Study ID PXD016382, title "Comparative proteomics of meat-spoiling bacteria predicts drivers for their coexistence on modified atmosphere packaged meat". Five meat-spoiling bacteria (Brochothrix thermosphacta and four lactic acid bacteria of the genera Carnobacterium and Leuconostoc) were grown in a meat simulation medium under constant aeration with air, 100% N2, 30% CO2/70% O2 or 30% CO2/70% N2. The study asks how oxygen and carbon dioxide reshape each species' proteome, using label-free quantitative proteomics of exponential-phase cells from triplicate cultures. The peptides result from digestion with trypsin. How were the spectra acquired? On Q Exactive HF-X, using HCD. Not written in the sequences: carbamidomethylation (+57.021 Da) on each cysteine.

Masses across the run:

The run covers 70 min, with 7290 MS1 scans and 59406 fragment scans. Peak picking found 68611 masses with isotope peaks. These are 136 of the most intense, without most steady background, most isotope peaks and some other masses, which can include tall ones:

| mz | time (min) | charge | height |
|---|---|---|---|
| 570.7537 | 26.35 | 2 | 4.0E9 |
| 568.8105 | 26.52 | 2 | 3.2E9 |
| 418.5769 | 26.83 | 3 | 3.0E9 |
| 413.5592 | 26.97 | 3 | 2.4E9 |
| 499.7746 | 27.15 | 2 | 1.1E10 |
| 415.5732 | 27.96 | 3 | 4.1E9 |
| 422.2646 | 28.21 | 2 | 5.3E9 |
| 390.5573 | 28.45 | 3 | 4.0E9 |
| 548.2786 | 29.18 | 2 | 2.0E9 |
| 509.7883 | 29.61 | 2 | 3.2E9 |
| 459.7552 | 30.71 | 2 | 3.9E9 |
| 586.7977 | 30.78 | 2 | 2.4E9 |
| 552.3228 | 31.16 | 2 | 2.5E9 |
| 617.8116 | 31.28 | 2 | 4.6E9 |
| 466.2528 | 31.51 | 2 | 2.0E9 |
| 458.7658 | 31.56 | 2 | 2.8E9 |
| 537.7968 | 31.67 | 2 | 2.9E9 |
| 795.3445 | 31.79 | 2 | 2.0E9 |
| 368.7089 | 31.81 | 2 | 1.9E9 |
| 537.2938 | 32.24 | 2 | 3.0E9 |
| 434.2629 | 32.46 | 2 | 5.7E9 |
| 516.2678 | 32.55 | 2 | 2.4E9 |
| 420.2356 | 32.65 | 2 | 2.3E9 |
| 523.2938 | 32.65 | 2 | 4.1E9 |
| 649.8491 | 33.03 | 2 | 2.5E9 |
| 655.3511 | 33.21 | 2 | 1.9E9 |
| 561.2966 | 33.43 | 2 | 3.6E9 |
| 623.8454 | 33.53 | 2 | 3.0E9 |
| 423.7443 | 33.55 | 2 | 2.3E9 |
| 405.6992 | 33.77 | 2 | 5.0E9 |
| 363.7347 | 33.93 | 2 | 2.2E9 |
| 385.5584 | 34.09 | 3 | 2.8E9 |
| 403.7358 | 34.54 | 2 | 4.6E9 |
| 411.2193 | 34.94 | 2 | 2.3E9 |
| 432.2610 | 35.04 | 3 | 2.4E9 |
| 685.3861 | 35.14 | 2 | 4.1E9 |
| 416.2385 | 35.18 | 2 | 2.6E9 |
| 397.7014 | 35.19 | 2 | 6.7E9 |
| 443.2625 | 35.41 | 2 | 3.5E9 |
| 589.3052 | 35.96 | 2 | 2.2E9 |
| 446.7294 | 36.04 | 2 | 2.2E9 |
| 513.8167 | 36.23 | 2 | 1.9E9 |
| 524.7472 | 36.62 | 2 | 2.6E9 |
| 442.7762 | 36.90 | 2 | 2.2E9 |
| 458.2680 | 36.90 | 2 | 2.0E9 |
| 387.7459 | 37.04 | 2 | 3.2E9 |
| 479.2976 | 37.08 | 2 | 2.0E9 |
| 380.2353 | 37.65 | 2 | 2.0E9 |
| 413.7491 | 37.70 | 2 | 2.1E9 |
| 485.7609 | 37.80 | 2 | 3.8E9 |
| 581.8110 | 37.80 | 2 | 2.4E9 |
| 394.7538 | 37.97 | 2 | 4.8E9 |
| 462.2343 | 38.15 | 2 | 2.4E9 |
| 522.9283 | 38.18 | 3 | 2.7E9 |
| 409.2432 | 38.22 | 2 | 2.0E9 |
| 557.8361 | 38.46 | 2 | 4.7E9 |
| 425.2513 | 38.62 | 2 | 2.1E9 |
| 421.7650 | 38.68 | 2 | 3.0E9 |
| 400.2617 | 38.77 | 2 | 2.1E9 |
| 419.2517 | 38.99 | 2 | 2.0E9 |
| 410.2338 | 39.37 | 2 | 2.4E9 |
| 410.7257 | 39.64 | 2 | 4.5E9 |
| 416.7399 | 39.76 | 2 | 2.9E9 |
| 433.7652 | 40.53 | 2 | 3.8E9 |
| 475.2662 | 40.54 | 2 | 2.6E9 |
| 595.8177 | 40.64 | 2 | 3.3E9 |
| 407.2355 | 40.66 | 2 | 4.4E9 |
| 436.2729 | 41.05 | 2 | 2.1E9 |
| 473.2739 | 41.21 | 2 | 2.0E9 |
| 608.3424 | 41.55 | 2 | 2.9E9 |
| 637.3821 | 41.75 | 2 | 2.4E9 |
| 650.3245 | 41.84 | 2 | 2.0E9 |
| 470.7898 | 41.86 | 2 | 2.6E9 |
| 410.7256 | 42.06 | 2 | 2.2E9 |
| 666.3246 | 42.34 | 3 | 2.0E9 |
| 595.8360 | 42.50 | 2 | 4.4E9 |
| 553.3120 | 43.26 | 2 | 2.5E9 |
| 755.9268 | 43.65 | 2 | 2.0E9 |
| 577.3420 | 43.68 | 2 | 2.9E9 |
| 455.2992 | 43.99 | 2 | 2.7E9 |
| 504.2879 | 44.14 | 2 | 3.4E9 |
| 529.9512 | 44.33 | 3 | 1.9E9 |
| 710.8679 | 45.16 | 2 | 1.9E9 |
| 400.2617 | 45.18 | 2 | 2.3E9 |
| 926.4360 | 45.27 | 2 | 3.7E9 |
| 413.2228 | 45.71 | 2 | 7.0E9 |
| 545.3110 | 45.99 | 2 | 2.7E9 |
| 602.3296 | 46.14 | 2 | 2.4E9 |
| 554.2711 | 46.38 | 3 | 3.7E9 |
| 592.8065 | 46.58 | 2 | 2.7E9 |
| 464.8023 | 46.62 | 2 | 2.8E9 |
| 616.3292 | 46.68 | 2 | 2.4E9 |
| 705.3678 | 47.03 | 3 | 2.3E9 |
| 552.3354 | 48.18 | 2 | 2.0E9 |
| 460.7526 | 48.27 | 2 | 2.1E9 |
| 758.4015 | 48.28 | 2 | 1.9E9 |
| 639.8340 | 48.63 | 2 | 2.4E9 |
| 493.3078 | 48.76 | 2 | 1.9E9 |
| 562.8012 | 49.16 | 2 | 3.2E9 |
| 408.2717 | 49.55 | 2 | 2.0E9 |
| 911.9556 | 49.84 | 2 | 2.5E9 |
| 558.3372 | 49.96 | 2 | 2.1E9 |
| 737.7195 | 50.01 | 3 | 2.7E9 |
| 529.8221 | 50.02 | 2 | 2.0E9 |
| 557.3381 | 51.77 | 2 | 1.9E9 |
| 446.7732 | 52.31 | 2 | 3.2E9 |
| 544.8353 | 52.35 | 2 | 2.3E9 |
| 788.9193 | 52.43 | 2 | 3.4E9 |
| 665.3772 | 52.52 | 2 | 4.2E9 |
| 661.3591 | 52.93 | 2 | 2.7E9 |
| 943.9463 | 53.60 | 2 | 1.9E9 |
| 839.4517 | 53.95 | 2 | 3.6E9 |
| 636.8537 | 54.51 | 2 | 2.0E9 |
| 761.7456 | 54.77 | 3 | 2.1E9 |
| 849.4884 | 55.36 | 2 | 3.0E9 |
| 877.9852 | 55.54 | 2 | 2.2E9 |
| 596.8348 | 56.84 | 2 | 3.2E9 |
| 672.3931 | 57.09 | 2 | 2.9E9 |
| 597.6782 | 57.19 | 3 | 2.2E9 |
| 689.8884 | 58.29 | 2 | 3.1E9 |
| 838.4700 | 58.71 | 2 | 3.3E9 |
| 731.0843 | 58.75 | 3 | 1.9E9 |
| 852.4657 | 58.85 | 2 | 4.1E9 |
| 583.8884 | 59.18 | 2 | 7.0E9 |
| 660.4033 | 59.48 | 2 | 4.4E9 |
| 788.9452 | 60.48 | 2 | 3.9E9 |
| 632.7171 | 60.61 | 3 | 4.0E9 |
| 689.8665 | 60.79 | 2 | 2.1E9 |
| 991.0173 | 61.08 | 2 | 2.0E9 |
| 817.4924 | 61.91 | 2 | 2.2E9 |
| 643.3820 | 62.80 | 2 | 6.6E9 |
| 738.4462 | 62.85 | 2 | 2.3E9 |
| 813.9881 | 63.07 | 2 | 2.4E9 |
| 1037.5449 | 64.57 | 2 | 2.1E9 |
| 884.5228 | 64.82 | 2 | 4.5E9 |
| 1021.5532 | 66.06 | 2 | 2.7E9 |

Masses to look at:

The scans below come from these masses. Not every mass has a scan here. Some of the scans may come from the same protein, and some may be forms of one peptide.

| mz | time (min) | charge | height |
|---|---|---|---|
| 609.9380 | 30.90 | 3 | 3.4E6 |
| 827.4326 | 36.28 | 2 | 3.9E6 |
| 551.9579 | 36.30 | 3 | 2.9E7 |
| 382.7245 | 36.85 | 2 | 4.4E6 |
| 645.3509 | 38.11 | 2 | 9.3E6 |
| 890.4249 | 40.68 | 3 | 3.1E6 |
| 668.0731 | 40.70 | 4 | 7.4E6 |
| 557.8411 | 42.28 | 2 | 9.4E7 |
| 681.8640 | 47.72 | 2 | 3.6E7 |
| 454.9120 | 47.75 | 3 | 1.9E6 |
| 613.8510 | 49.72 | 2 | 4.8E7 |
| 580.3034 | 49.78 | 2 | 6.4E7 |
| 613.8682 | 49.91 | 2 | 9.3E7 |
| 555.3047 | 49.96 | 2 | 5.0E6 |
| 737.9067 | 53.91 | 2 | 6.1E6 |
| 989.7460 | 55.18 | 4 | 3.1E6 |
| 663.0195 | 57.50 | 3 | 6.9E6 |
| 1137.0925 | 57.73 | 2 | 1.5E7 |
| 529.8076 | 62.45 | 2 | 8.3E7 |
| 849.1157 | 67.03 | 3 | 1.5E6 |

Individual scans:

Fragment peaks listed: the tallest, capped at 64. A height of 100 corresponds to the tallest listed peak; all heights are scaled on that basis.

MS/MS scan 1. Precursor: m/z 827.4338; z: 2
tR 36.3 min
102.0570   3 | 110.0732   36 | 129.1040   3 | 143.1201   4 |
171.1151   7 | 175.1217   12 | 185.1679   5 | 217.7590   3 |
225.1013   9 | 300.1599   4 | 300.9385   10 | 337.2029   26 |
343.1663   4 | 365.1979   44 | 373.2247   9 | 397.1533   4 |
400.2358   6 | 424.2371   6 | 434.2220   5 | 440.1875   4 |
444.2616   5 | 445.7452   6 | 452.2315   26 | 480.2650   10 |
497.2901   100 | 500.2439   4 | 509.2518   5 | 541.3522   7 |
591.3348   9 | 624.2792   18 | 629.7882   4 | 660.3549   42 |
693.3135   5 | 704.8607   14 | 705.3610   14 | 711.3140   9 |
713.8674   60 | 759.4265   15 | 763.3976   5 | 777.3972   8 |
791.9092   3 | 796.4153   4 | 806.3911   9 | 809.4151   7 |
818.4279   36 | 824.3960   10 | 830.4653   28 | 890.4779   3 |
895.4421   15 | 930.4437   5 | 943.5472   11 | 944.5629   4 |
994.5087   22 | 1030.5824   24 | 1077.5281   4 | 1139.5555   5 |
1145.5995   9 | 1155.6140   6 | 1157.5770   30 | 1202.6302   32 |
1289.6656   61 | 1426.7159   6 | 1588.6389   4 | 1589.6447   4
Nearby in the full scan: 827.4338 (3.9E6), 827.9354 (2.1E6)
Possible peptides:
1) AGVHSGDSIAVYPPQR (prob. 0.99)
Peaks accounted for: 110.0732 -> Imm-H | 143.1201 -> int(AV-28) | 171.1151 -> int(AV) | 175.1217 -> y1 | 225.1013 -> int(HS) | 337.2029 -> a4 | 365.1979 -> b4 | 397.1533 -> int(HSGD) | 400.2358 -> y3 | 424.2371 -> a5 | 434.2220 -> b5-18 | 452.2315 -> b5 | 480.2650 -> y4-17 | 497.2901 -> y4 | 509.2518 -> b6 | 624.2792 -> b7 | 660.3549 -> y5 | 693.3135 -> b8-18 | 704.8607 -> y13-18^2 | 705.3610 -> y13-17^2 | 711.3140 -> b8 | 713.8674 -> y13^2 | 759.4265 -> y6 | 763.3976 -> y14^2 | 791.9092 -> y15^2 | 806.3911 -> b9-18 | 818.4279 -> prec-18^2 | 824.3960 -> b9 | 830.4653 -> y7 | 895.4421 -> b10 | 943.5472 -> y8 | 994.5087 -> b11 | 1030.5824 -> y9 | 1139.5555 -> b12-18 | 1145.5995 -> y10 | 1157.5770 -> b12 | 1202.6302 -> y11 | 1289.6656 -> y12 | 1426.7159 -> y13

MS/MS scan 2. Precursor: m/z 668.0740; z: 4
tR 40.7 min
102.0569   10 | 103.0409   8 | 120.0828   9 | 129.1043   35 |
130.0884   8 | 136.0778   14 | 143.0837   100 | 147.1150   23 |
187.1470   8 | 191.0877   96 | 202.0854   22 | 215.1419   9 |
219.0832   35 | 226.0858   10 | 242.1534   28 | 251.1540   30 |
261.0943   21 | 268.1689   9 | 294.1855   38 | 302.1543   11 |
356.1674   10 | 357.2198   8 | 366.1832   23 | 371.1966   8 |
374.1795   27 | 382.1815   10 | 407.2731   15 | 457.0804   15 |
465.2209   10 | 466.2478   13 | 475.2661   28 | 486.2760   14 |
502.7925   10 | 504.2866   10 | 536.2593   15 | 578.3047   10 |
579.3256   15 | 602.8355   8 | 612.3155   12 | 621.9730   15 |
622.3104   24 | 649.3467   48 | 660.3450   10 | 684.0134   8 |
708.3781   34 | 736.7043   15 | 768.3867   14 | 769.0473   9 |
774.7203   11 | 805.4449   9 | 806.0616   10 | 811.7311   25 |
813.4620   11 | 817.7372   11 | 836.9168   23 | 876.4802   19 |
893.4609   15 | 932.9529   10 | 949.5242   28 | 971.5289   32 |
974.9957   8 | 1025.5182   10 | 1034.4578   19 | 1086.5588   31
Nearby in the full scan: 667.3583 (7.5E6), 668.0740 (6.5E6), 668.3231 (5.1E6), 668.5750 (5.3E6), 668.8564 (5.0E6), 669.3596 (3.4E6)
Possible peptides:
1) SMENGTTYLHTDDAEKADTVTLEK (prob. 0.99)
Peaks accounted for: 102.0569 -> Imm-E | 129.1043 -> y1-18 | 130.0884 -> y1-17 | 136.0778 -> Imm-Y | 147.1150 -> y1 | 191.0877 -> a2 | 219.0832 -> b2 | 502.7925 -> y9^2 | 602.8355 -> y11^2 | 660.3450 -> y12^2 | 684.0134 -> y18^3 | 736.7043 -> y20^3 | 768.3867 -> y14^2 | 774.7203 -> y21^3 | 805.4449 -> y7 | 817.7372 -> y22^3 | 836.9168 -> y15^2 | 876.4802 -> y8 | 893.4609 -> y16^2 | 974.9957 -> y17^2 | 1025.5182 -> y18^2

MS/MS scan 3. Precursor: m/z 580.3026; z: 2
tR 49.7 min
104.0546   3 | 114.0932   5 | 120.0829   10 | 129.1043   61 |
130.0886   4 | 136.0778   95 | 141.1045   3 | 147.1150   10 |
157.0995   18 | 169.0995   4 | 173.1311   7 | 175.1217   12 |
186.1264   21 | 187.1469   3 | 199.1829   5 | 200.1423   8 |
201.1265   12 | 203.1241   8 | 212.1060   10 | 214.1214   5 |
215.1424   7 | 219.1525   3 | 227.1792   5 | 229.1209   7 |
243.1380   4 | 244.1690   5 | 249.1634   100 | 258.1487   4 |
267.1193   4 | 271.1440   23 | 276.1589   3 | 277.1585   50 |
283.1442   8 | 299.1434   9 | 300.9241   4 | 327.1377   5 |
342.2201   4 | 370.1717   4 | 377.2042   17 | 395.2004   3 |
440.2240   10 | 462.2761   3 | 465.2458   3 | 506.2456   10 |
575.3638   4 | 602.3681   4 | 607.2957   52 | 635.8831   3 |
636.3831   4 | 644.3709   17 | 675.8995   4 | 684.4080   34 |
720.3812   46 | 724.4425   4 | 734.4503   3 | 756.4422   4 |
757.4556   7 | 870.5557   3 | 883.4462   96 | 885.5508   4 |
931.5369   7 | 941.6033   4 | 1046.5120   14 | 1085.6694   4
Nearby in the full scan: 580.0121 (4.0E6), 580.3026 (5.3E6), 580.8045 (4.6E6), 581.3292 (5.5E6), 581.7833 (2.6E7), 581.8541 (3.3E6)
Possible peptides:
1) LYYLTEAMR (prob. 0.99)
Peaks accounted for: 104.0546 -> Imm-M | 136.0778 -> Imm-Y | 175.1217 -> y1 | 187.1469 -> int(LT-28) | 215.1424 -> int(LT) | 249.1634 -> a2 | 277.1585 -> b2 | 299.1434 -> int(YY-28) | 327.1377 -> int(YY) | 377.2042 -> y3 | 440.2240 -> b3 | 506.2456 -> y4 | 607.2957 -> y5 | 720.3812 -> y6 | 883.4462 -> y7 | 1046.5120 -> y8
Likely co-fragmented peptide: GVNVPNASIKLPGITEK/3 at m/z 579.68, with 147.1150 -> y1 | 157.0995 -> b2 | 271.1440 -> b3 | 276.1589 -> y2 | 644.3709 -> y6 | 757.4556 -> y7 | 885.5508 -> y8 | 1085.6694 -> y10

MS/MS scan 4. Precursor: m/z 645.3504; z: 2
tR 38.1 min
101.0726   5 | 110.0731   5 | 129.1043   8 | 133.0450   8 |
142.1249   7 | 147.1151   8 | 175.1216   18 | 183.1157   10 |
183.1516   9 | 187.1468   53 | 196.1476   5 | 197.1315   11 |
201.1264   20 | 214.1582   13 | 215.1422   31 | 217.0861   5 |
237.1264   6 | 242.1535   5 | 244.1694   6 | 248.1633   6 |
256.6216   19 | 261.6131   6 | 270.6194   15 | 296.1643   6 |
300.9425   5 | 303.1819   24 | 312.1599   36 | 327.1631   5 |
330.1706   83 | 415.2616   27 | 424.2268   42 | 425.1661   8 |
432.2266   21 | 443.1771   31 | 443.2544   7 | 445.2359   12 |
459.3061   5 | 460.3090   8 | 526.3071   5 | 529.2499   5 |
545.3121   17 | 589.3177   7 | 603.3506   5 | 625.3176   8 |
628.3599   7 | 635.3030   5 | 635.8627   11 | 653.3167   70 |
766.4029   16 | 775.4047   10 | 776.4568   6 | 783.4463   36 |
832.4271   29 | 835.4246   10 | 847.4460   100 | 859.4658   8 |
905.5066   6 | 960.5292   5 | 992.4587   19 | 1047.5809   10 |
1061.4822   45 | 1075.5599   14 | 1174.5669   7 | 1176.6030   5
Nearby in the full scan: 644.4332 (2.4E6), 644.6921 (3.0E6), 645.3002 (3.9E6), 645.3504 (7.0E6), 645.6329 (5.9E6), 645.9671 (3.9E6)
Possible peptides:
1) ITDIPM(+15.99)ANVATK (prob. 0.99)
Peaks accounted for: 129.1043 -> y1-18 | 147.1151 -> y1 | 187.1468 -> a2 | 197.1315 -> b2-18 | 215.1422 -> b2 | 248.1633 -> y2 | 312.1599 -> b3-18 | 330.1706 -> b3 | 415.2616 -> a4 | 424.2268 -> y8^2 | 443.2544 -> b4 | 529.2499 -> int(PM(+15.99)ANV) | 603.3506 -> y6 | 783.4463 -> y8-64 | 847.4460 -> y8 | 960.5292 -> y9 | 1075.5599 -> y10 | 1176.6030 -> y11

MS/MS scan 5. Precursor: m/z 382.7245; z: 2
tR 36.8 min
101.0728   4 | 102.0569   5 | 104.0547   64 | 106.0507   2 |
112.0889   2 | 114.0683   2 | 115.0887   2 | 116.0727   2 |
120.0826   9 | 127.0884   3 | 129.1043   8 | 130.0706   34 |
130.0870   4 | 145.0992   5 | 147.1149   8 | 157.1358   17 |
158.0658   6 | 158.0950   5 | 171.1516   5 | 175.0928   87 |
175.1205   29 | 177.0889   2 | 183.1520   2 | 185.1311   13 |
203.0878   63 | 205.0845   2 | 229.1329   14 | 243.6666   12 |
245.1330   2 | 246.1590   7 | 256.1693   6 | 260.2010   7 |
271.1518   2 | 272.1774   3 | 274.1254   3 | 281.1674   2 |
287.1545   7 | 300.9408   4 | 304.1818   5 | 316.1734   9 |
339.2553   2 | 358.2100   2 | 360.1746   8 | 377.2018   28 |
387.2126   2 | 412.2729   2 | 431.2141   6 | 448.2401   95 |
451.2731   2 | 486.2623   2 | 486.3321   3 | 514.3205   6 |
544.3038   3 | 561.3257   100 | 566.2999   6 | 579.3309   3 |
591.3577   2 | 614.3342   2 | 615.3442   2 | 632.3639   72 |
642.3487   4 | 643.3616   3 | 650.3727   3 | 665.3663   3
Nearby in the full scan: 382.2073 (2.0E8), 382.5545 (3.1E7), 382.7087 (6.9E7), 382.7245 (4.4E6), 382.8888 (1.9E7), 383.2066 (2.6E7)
Possible peptides: not identified

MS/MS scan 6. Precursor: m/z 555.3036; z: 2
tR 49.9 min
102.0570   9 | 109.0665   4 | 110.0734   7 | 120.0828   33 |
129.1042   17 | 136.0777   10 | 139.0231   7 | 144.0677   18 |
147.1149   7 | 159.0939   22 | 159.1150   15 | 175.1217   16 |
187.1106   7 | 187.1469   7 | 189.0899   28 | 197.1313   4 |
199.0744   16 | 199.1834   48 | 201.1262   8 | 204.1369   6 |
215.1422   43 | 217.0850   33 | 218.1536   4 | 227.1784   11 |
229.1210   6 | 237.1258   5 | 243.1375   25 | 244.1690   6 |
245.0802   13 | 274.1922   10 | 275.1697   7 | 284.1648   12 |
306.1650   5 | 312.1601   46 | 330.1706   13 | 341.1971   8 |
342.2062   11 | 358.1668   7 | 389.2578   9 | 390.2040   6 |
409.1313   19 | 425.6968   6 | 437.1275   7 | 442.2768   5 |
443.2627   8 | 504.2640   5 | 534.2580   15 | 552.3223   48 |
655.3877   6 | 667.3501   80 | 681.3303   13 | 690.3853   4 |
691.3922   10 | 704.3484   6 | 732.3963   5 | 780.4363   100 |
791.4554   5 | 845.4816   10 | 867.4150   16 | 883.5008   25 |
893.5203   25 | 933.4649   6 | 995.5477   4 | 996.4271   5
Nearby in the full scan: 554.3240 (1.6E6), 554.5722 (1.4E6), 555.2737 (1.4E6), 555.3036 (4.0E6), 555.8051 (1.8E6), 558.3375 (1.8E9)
Possible peptides:
1) DTIIDYTIR (prob. 0.99)
Peaks accounted for: 136.0777 -> Imm-Y | 175.1217 -> y1 | 187.1469 -> int(TI-28) | 189.0899 -> a2 | 197.1313 -> int(TI-18) | 199.0744 -> b2-18 | 199.1834 -> int(II-28) | 201.1262 -> int(ID-28) | 215.1422 -> int(TI) | 217.0850 -> b2 | 227.1784 -> int(II) | 229.1210 -> int(ID) | 312.1601 -> b3-18 | 330.1706 -> b3 | 342.2062 -> int(IID) | 389.2578 -> y3 | 552.3223 -> y4 | 667.3501 -> y5 | 780.4363 -> y6 | 893.5203 -> y7
Likely co-fragmented peptide: IEDELEDLAEYHGK/3 at m/z 554.27, with 147.1149 -> y1 | 204.1369 -> y2 | 243.1375 -> b2 | 341.1971 -> y3 | 358.1668 -> b3 | 504.2640 -> y4 | 704.3484 -> y6

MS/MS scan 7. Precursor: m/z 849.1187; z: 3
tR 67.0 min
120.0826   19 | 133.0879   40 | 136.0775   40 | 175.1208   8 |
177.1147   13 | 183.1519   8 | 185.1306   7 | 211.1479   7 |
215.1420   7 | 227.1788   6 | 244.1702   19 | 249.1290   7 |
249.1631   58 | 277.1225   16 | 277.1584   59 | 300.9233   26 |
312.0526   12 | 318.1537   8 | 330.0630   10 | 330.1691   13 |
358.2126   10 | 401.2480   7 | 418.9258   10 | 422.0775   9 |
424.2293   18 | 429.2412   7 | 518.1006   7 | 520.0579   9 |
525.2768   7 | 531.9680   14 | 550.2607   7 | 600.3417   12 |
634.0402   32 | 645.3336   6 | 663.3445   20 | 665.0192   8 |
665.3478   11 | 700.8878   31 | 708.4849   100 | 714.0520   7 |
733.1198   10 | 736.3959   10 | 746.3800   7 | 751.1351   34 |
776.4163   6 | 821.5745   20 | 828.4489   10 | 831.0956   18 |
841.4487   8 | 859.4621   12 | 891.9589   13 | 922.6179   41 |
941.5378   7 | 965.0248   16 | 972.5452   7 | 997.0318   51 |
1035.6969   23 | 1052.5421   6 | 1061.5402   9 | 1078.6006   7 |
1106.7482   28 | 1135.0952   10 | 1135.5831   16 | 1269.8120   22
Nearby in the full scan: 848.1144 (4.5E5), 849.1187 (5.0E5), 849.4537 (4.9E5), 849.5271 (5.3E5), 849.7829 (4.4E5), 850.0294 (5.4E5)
Possible peptides:
1) LYFEPLTIEDVM(+15.99)HIIDLENPK (prob. 0.90)
Peaks accounted for: 120.0826 -> Imm-F | 136.0775 -> Imm-Y | 244.1702 -> y2 | 249.1631 -> a2 | 277.1584 -> b2 | 358.2126 -> y3 | 424.2293 -> b3 | 600.3417 -> y5 | 828.4489 -> y7 | 841.4487 -> y14^2 | 891.9589 -> y15^2 | 941.5378 -> y8 | 965.0248 -> y17-64^2 | 997.0318 -> y17^2 | 1052.5421 -> y18-18^2 | 1061.5402 -> y18^2 | 1078.6006 -> y9 | 1135.0952 -> y19^2
Likely co-fragmented peptide: ITDVYALTLPPLLIR/2 at m/z 849.53, with 175.1208 -> y1 | 215.1420 -> b2 | 330.1691 -> b3 | 429.2412 -> b4 | 663.3445 -> b6 | 708.4849 -> y6 | 821.5745 -> y7 | 922.6179 -> y8 | 1035.6969 -> y9 | 1106.7482 -> y10 | 1269.8120 -> y11

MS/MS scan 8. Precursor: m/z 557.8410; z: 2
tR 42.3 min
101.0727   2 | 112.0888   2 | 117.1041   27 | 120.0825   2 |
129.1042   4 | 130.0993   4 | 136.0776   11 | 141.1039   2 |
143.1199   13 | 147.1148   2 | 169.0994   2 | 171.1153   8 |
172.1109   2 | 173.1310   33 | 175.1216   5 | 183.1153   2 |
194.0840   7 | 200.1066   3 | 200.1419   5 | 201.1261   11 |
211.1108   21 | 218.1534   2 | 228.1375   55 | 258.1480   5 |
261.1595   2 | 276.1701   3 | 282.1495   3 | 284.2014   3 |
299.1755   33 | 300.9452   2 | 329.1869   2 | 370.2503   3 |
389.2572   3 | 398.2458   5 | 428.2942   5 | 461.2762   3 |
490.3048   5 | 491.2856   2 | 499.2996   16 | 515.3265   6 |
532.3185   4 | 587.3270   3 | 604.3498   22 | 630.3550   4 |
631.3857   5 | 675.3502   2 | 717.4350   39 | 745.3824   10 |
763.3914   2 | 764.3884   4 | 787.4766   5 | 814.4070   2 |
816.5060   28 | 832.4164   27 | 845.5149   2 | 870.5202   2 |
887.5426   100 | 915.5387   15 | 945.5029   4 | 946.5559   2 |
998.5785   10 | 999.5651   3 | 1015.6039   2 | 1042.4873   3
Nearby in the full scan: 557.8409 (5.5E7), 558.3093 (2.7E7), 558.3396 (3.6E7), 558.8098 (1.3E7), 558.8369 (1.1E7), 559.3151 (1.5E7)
Possible peptides:
1) VQAVINTLTR (prob. 0.99)
Peaks accounted for: 101.0727 -> Imm-Q | 112.0888 -> Imm-R-17 | 143.1199 -> int(AV-28) | 171.1153 -> int(AV) | 172.1109 -> int(QA-28) | 175.1216 -> y1 | 200.1066 -> int(QA) | 200.1419 -> a2 | 211.1108 -> b2-17 | 228.1375 -> b2 | 276.1701 -> y2 | 282.1495 -> b3-17 | 284.2014 -> int(AVI) | 299.1755 -> b3 | 329.1869 -> int(INT) | 370.2503 -> a4 | 389.2572 -> y3 | 398.2458 -> b4 | 490.3048 -> y4 | 499.2996 -> y9-18^2 | 587.3270 -> y5-17 | 604.3498 -> y5 | 717.4350 -> y6 | 816.5060 -> y7 | 870.5202 -> y8-17 | 887.5426 -> y8 | 998.5785 -> y9-17 | 1015.6039 -> y9

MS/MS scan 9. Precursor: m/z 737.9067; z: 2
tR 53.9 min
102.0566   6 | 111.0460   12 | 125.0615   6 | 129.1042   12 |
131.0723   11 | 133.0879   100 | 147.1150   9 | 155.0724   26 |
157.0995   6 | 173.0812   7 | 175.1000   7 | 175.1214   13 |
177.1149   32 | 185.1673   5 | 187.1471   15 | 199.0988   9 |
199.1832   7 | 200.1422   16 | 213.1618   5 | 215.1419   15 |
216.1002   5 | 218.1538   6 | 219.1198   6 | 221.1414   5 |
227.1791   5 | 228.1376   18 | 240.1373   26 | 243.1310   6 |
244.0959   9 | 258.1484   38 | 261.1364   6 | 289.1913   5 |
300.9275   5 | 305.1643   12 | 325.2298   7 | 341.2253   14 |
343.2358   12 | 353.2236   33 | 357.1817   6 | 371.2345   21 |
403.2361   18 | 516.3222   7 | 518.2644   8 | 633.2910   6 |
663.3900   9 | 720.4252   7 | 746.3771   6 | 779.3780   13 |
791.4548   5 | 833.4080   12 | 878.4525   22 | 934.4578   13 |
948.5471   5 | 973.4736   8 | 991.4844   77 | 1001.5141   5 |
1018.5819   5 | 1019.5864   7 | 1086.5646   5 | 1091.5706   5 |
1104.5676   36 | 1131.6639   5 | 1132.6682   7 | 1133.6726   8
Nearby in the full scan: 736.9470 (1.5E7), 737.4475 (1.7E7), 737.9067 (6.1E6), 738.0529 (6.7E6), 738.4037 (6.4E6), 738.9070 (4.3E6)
Possible peptides:
1) GVTIIGTSLDDIDR (prob. 0.90)
Peaks accounted for: 129.1042 -> a2 | 157.0995 -> b2 | 175.1214 -> y1 | 240.1373 -> b3-18 | 258.1484 -> b3 | 343.2358 -> a4 | 353.2236 -> b4-18 | 371.2345 -> b4 | 403.2361 -> y3 | 518.2644 -> y4 | 633.2910 -> y5 | 746.3771 -> y6 | 833.4080 -> y7 | 934.4578 -> y8 | 973.4736 -> y9-18 | 991.4844 -> y9 | 1086.5646 -> y10-18 | 1104.5676 -> y10
Likely co-fragmented peptide: LGEHNIDVLEGNEQFINAAK/3 at m/z 737.72, with 147.1150 -> y1 | 218.1538 -> y2 | 289.1913 -> y3 | 516.3222 -> y5 | 663.3900 -> y6 | 779.3780 -> b7 | 791.4548 -> y7 | 878.4525 -> b8 | 1091.5706 -> y10

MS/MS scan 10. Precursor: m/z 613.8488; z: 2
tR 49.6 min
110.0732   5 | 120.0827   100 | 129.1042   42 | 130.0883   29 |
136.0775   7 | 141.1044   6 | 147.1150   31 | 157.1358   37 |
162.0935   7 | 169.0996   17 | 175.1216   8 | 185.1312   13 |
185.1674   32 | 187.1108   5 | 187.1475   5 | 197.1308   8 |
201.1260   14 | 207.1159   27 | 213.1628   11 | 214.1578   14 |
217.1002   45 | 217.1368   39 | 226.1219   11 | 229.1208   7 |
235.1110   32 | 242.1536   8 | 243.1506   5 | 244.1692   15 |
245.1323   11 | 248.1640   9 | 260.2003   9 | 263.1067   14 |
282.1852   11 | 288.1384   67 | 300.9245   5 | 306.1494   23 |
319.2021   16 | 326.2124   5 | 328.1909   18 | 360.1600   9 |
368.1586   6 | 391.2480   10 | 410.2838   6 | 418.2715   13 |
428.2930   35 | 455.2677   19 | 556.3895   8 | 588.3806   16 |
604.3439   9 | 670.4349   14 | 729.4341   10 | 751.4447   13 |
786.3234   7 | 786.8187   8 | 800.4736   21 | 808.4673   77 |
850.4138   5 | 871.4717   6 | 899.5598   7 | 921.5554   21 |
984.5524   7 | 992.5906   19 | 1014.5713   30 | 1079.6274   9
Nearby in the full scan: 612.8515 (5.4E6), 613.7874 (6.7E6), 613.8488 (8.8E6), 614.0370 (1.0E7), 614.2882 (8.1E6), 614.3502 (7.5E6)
Possible peptides:
1) FSAIGYGIVATK (prob. 0.90)
Peaks accounted for: 120.0827 -> Imm-F | 129.1042 -> y1-18 | 130.0883 -> y1-17 | 136.0775 -> Imm-Y | 147.1150 -> y1 | 157.1358 -> int(AI-28) | 185.1312 -> int(AI) | 207.1159 -> a2 | 217.1002 -> b2-18 | 235.1110 -> b2 | 242.1536 -> int(AIG) | 248.1640 -> y2 | 288.1384 -> b3-18 | 306.1494 -> b3 | 319.2021 -> y3 | 418.2715 -> y4 | 588.3806 -> y6 | 751.4447 -> y7 | 808.4673 -> y8 | 921.5554 -> y9 | 992.5906 -> y10 | 1079.6274 -> y11
Likely co-fragmented peptide: LVDVAQDVIVR/2 at m/z 613.87, with 175.1216 -> y1 | 213.1628 -> b2 | 328.1909 -> b3 | 729.4341 -> y6 | 800.4736 -> y7 | 1014.5713 -> y9

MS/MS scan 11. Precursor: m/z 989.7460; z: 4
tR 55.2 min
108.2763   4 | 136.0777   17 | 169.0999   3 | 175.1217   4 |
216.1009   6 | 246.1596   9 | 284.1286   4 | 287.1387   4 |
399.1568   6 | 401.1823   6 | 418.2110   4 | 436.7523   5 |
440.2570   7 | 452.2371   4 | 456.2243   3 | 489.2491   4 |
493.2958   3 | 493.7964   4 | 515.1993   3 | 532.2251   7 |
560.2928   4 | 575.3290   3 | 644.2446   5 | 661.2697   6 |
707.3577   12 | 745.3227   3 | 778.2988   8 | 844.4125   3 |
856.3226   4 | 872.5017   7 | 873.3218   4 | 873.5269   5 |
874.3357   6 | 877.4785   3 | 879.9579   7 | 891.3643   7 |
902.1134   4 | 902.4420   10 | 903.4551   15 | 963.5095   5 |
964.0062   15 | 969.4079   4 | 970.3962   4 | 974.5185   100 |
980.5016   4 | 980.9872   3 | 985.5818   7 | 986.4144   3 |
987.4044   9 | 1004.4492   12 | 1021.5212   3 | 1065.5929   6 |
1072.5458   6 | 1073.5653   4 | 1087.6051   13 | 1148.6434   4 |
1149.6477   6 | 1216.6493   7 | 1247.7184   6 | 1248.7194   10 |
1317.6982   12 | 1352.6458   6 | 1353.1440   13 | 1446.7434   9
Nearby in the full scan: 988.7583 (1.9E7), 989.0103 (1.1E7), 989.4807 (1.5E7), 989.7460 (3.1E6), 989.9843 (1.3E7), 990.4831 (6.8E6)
Possible peptides:
1) DSKDDAIVVCNMENIDPVGVHTGDSIVVAPSQTLSDR via the M+2 peak (prob. 0.55)
Peaks accounted for: 175.1217 -> y1 | 452.2371 -> y8^2 | 745.3227 -> b7 | 844.4125 -> b8 | 903.4551 -> y8 | 1073.5653 -> y10

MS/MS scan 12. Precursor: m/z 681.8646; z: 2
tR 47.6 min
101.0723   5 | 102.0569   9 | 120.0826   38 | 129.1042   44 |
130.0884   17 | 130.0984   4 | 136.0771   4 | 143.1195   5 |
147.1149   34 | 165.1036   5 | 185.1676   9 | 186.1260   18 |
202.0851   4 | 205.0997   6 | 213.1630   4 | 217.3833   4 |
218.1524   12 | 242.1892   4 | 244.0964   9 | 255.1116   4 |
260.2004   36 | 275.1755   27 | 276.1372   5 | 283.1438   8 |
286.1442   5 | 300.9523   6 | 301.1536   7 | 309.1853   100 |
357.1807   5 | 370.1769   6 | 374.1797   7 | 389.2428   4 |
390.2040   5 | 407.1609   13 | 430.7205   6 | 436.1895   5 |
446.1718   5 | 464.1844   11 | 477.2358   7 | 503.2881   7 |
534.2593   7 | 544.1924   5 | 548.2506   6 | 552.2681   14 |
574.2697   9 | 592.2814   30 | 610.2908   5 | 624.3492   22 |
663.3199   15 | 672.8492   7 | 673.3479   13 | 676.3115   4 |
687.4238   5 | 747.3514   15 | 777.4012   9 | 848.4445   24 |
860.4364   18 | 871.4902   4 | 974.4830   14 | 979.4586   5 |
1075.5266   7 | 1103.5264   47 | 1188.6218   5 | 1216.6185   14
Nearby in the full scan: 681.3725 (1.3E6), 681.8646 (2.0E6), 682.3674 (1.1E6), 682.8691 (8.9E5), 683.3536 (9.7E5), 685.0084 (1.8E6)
Possible peptides:
1) DRFEQALNELK (prob. 0.99)
Peaks accounted for: 101.0723 -> Imm-Q | 102.0569 -> Imm-E | 120.0826 -> Imm-F | 129.1042 -> y1-18 | 130.0884 -> y1-17 | 147.1149 -> y1 | 242.1892 -> y2-18 | 255.1116 -> b2-17 | 260.2004 -> y2 | 357.1807 -> int(LNE) | 374.1797 -> b6^2 | 389.2428 -> y3 | 430.7205 -> b7^2 | 503.2881 -> y4 | 548.2506 -> b4 | 552.2681 -> b9^2 | 624.3492 -> y10^2 | 673.3479 -> prec-17^2 | 676.3115 -> b5 | 747.3514 -> b6 | 860.4364 -> b7 | 974.4830 -> b8 | 1075.5266 -> a9 | 1103.5264 -> b9 | 1188.6218 -> a10 | 1216.6185 -> b10

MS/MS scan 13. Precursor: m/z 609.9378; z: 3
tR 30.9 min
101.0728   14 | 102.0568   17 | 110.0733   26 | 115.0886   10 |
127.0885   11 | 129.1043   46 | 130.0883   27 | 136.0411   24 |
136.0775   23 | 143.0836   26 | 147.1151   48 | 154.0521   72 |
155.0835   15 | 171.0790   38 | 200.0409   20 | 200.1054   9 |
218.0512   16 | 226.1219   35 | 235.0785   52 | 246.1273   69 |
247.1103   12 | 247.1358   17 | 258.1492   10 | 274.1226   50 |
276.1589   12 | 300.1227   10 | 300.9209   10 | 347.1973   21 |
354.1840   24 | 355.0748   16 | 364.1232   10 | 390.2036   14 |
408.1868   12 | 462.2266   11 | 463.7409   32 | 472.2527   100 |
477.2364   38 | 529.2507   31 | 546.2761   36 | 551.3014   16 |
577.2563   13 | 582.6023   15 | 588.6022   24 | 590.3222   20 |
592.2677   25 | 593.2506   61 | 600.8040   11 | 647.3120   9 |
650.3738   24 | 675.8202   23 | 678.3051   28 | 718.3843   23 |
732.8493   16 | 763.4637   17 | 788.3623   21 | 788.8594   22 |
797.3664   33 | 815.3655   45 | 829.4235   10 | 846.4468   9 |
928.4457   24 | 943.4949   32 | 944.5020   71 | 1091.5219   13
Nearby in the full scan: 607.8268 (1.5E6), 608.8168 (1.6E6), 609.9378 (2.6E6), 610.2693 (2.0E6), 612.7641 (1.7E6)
Possible peptides:
1) SM(+15.99)ENGTTYLHTDDAEK (prob. 0.99)
Peaks accounted for: 102.0568 -> Imm-E | 110.0733 -> Imm-H | 129.1043 -> y1-18 | 130.0883 -> y1-17 | 136.0775 -> Imm-Y | 147.1151 -> y1 | 171.0790 -> b2-64 | 235.0785 -> b2 | 258.1492 -> y2-18 | 276.1589 -> y2 | 300.1227 -> b3-64 | 347.1973 -> y3 | 364.1232 -> b3 | 408.1868 -> y7^2 | 462.2266 -> y4 | 577.2563 -> y5 | 588.6022 -> prec-64^3 | 647.3120 -> y11^2 | 675.8202 -> y12^2 | 678.3051 -> y6 | 732.8493 -> y13^2 | 788.3623 -> y14-18^2 | 788.8594 -> y14-17^2 | 797.3664 -> y14^2 | 815.3655 -> y7 | 928.4457 -> y8 | 1091.5219 -> y9

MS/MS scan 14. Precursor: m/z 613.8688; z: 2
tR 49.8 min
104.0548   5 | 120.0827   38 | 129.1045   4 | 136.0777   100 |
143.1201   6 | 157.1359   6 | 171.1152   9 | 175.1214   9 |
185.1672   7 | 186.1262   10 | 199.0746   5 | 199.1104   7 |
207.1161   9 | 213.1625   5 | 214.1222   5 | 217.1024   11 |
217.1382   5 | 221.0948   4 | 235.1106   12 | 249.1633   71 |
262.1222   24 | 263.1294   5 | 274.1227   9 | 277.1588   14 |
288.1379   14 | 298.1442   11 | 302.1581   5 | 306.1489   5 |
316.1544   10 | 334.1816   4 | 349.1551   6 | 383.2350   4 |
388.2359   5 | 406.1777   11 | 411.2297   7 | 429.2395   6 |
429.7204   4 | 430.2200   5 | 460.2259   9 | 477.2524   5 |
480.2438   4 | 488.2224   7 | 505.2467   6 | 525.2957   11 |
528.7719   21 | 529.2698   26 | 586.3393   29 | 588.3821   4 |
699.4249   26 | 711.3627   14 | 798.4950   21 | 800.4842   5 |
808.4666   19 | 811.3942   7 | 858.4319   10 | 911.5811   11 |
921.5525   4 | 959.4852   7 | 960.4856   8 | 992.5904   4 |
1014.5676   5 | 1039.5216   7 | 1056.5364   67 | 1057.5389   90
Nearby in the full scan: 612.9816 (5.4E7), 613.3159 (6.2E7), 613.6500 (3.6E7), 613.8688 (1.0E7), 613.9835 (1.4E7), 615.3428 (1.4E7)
Possible peptides:
1) ESVIVLGSGPIR (prob. 0.80)
2) ESVLVLGSGPIR (prob. 0.10)
Leucine and isoleucine cannot be told apart here.
Peaks accounted for under the best match: 175.1214 -> y1 | 199.0746 -> b2-18 | 298.1442 -> b3-18 | 316.1544 -> b3 | 411.2297 -> b4-18 | 429.2395 -> b4 | 586.3393 -> y6 | 699.4249 -> y7 | 798.4950 -> y8 | 911.5811 -> y9
Likely co-fragmented peptide: LYGSFNVPTFGEHNVR/3 at m/z 612.98, with 277.1588 -> b2 | 334.1816 -> b3 | 388.2359 -> y3 | 525.2957 -> y4 | 711.3627 -> y6 | 858.4319 -> y7 | 959.4852 -> y8 | 1056.5364 -> y9

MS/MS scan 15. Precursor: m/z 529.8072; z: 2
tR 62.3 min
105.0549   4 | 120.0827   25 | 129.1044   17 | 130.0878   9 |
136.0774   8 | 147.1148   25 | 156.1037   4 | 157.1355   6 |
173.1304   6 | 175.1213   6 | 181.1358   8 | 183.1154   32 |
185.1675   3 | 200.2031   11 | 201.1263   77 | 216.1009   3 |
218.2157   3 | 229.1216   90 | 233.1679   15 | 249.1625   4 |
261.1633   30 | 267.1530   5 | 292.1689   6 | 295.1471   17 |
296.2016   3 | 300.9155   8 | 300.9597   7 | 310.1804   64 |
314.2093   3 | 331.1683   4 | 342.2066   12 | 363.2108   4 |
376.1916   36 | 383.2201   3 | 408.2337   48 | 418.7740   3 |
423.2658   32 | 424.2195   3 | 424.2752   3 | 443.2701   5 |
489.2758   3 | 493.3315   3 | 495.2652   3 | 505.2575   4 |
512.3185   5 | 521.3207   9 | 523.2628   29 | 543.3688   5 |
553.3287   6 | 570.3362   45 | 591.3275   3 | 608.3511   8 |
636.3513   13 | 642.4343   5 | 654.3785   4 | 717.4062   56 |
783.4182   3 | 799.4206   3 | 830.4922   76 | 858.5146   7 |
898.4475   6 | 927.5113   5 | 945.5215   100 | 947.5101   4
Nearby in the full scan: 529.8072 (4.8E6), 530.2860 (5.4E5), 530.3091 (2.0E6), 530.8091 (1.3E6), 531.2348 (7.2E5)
Possible peptides:
1) IDLFFLYK (prob. 0.99)
Peaks accounted for: 120.0827 -> Imm-F | 129.1044 -> y1-18 | 130.0878 -> y1-17 | 136.0774 -> Imm-Y | 147.1148 -> y1 | 201.1263 -> a2 | 229.1216 -> b2 | 233.1679 -> int(LF-28) | 261.1633 -> int(LF) | 267.1530 -> int(FF-28) | 292.1689 -> y2-18 | 295.1471 -> int(FF) | 310.1804 -> y2 | 314.2093 -> a3 | 342.2066 -> b3 | 376.1916 -> int(DLF) | 408.2337 -> int(LFF) | 423.2658 -> y3 | 489.2758 -> b4 | 521.3207 -> int(LFFL) | 523.2628 -> int(DLFF) | 570.3362 -> y4 | 608.3511 -> a5 | 636.3513 -> b5 | 717.4062 -> y5 | 830.4922 -> y6 | 927.5113 -> y7-18 | 945.5215 -> y7

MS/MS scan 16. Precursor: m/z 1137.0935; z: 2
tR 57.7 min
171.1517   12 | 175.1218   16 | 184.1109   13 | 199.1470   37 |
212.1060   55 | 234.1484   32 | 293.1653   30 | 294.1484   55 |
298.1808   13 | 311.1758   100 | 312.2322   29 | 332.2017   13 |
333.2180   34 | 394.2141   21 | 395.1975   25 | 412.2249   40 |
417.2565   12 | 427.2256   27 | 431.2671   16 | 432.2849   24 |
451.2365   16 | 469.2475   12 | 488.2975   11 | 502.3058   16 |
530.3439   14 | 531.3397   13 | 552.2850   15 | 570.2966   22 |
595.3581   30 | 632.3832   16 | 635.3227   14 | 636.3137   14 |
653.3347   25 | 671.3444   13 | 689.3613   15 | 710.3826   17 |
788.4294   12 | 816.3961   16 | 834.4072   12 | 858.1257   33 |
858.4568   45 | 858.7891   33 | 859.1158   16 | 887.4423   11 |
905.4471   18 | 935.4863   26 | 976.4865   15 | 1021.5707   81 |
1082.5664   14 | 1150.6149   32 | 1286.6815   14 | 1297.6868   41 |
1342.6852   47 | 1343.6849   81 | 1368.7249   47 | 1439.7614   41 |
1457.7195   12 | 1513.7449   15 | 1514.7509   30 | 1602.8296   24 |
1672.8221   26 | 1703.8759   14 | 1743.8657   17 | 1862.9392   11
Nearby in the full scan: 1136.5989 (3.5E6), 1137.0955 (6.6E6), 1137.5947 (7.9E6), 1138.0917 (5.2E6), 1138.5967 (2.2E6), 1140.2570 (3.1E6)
Possible peptides:
1) NPVTGTTYAAFEPTLDYVVSK (prob. 0.90)
Peaks accounted for: 184.1109 -> a2 | 212.1060 -> b2 | 234.1484 -> y2 | 293.1653 -> b3-18 | 294.1484 -> b3-17 | 298.1808 -> int(PVT) | 311.1758 -> b3 | 333.2180 -> y3 | 394.2141 -> b4-18 | 395.1975 -> b4-17 | 412.2249 -> b4 | 427.2256 -> int(PTLD) | 432.2849 -> y4 | 451.2365 -> b5-18 | 469.2475 -> b5 | 552.2850 -> b6-18 | 570.2966 -> b6 | 595.3581 -> y5 | 653.3347 -> b7-18 | 671.3444 -> b7 | 689.3613 -> int(PTLDYV) | 710.3826 -> y6 | 816.3961 -> b8-18 | 834.4072 -> b8 | 887.4423 -> b9-18 | 905.4471 -> b9 | 976.4865 -> b10 | 1021.5707 -> y9 | 1150.6149 -> y10 | 1297.6868 -> y11 | 1368.7249 -> y12 | 1439.7614 -> y13 | 1602.8296 -> y14 | 1703.8759 -> y15
Likely co-fragmented peptide: VVIFAAGTGNPYFSTDTTAALR/2 at m/z 1136.60, with 175.1218 -> y1 | 199.1470 -> b2 | 312.2322 -> b3 | 530.3439 -> b5 | 632.3832 -> y6 | 935.4863 -> y9 | 1082.5664 -> y10 | 1342.6852 -> y12 | 1513.7449 -> y14

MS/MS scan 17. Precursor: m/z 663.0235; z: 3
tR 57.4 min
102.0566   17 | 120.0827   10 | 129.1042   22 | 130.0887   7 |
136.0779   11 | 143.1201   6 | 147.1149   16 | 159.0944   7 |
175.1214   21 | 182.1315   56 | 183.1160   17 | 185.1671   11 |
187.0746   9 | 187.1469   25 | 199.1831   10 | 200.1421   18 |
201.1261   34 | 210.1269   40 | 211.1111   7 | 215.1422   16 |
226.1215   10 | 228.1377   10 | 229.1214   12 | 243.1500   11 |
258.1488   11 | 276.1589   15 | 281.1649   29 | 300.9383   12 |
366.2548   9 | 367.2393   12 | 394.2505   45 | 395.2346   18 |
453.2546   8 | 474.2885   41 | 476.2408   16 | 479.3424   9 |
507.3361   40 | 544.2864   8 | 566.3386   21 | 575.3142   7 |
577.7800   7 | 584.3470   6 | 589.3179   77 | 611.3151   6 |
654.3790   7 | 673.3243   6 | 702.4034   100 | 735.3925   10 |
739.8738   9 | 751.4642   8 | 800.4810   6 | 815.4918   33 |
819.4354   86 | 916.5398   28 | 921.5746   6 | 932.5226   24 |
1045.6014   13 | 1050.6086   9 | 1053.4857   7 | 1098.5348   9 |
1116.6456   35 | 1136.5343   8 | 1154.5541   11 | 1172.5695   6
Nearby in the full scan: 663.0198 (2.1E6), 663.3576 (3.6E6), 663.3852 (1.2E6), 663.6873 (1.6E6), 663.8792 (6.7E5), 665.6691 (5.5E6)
Possible peptides:
1) EVNKIGEDGETLIDWIR (prob. 0.90)
Peaks accounted for: 102.0566 -> a1 | 159.0944 -> Imm-W | 175.1214 -> y1 | 201.1261 -> a2 | 211.1111 -> b2-18 | 229.1214 -> b2 | 453.2546 -> b4-18 | 474.2885 -> y3 | 566.3386 -> b5-18 | 577.7800 -> b11-18^2 | 584.3470 -> b5 | 589.3179 -> y4 | 702.4034 -> y5 | 815.4918 -> y6 | 916.5398 -> y7 | 1154.5541 -> b11-18 | 1172.5695 -> b11

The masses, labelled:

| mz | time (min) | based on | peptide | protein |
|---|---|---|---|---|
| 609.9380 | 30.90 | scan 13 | SM(+15.99)ENGTTYLHTDDAEK | carB |
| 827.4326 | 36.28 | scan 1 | AGVHSGDSIAVYPPQR | carB |
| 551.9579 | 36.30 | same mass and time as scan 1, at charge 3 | AGVHSGDSIAVYPPQR | carB |
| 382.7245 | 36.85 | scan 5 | not assigned | - |
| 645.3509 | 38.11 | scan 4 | ITDIPM(+15.99)ANVATK | carB |
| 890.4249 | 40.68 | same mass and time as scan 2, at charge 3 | SMENGTTYLHTDDAEKADTVTLEK | carB |
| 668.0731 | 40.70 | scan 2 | SMENGTTYLHTDDAEKADTVTLEK | carB |
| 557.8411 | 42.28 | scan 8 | VQAVINTLTR | carB |
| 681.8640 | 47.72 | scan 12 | DRFEQALNELK | carB |
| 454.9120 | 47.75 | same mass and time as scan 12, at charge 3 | DRFEQALNELK | carB |
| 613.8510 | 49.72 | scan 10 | FSAIGYGIVATK | carB |
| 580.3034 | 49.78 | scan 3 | LYYLTEAMR | carB |
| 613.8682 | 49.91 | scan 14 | ESVIVLGSGPIR (I or L uncertain) | carB |
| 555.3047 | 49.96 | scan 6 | DTIIDYTIR | carB |
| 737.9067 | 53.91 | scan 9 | GVTIIGTSLDDIDR | carB |
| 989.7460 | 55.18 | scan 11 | DSKDDAIVVCNMENIDPVGVHTGDSIVVAPSQTLSDR via the M+2 peak (uncertain) | carB, if the peptide is right |
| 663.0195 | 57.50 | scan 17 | EVNKIGEDGETLIDWIR | carB |
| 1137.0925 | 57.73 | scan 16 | NPVTGTTYAAFEPTLDYVVSK | carB |
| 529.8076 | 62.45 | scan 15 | IDLFFLYK | carB |
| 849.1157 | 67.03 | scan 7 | LYFEPLTIEDVM(+15.99)HIIDLENPK | carB |

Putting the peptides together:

- Scans 1, 2, 3, 4, 6, 7, 8, 9, 10, 12, 13, 14, 15, 16 and 17: 15 peptides of Carbamoyl phosphate synthase large chain (carB, A0A1D2LXX8). These scans cover residues 336-356, 399-422, 432-440, 454-461, 552-563, 608-628, 650-663, 668-678, 776-791, 798-806, 847-858, 957-968, 983-999 and 1003-1012 of its 1058 residues. Scan 11 may belong here too.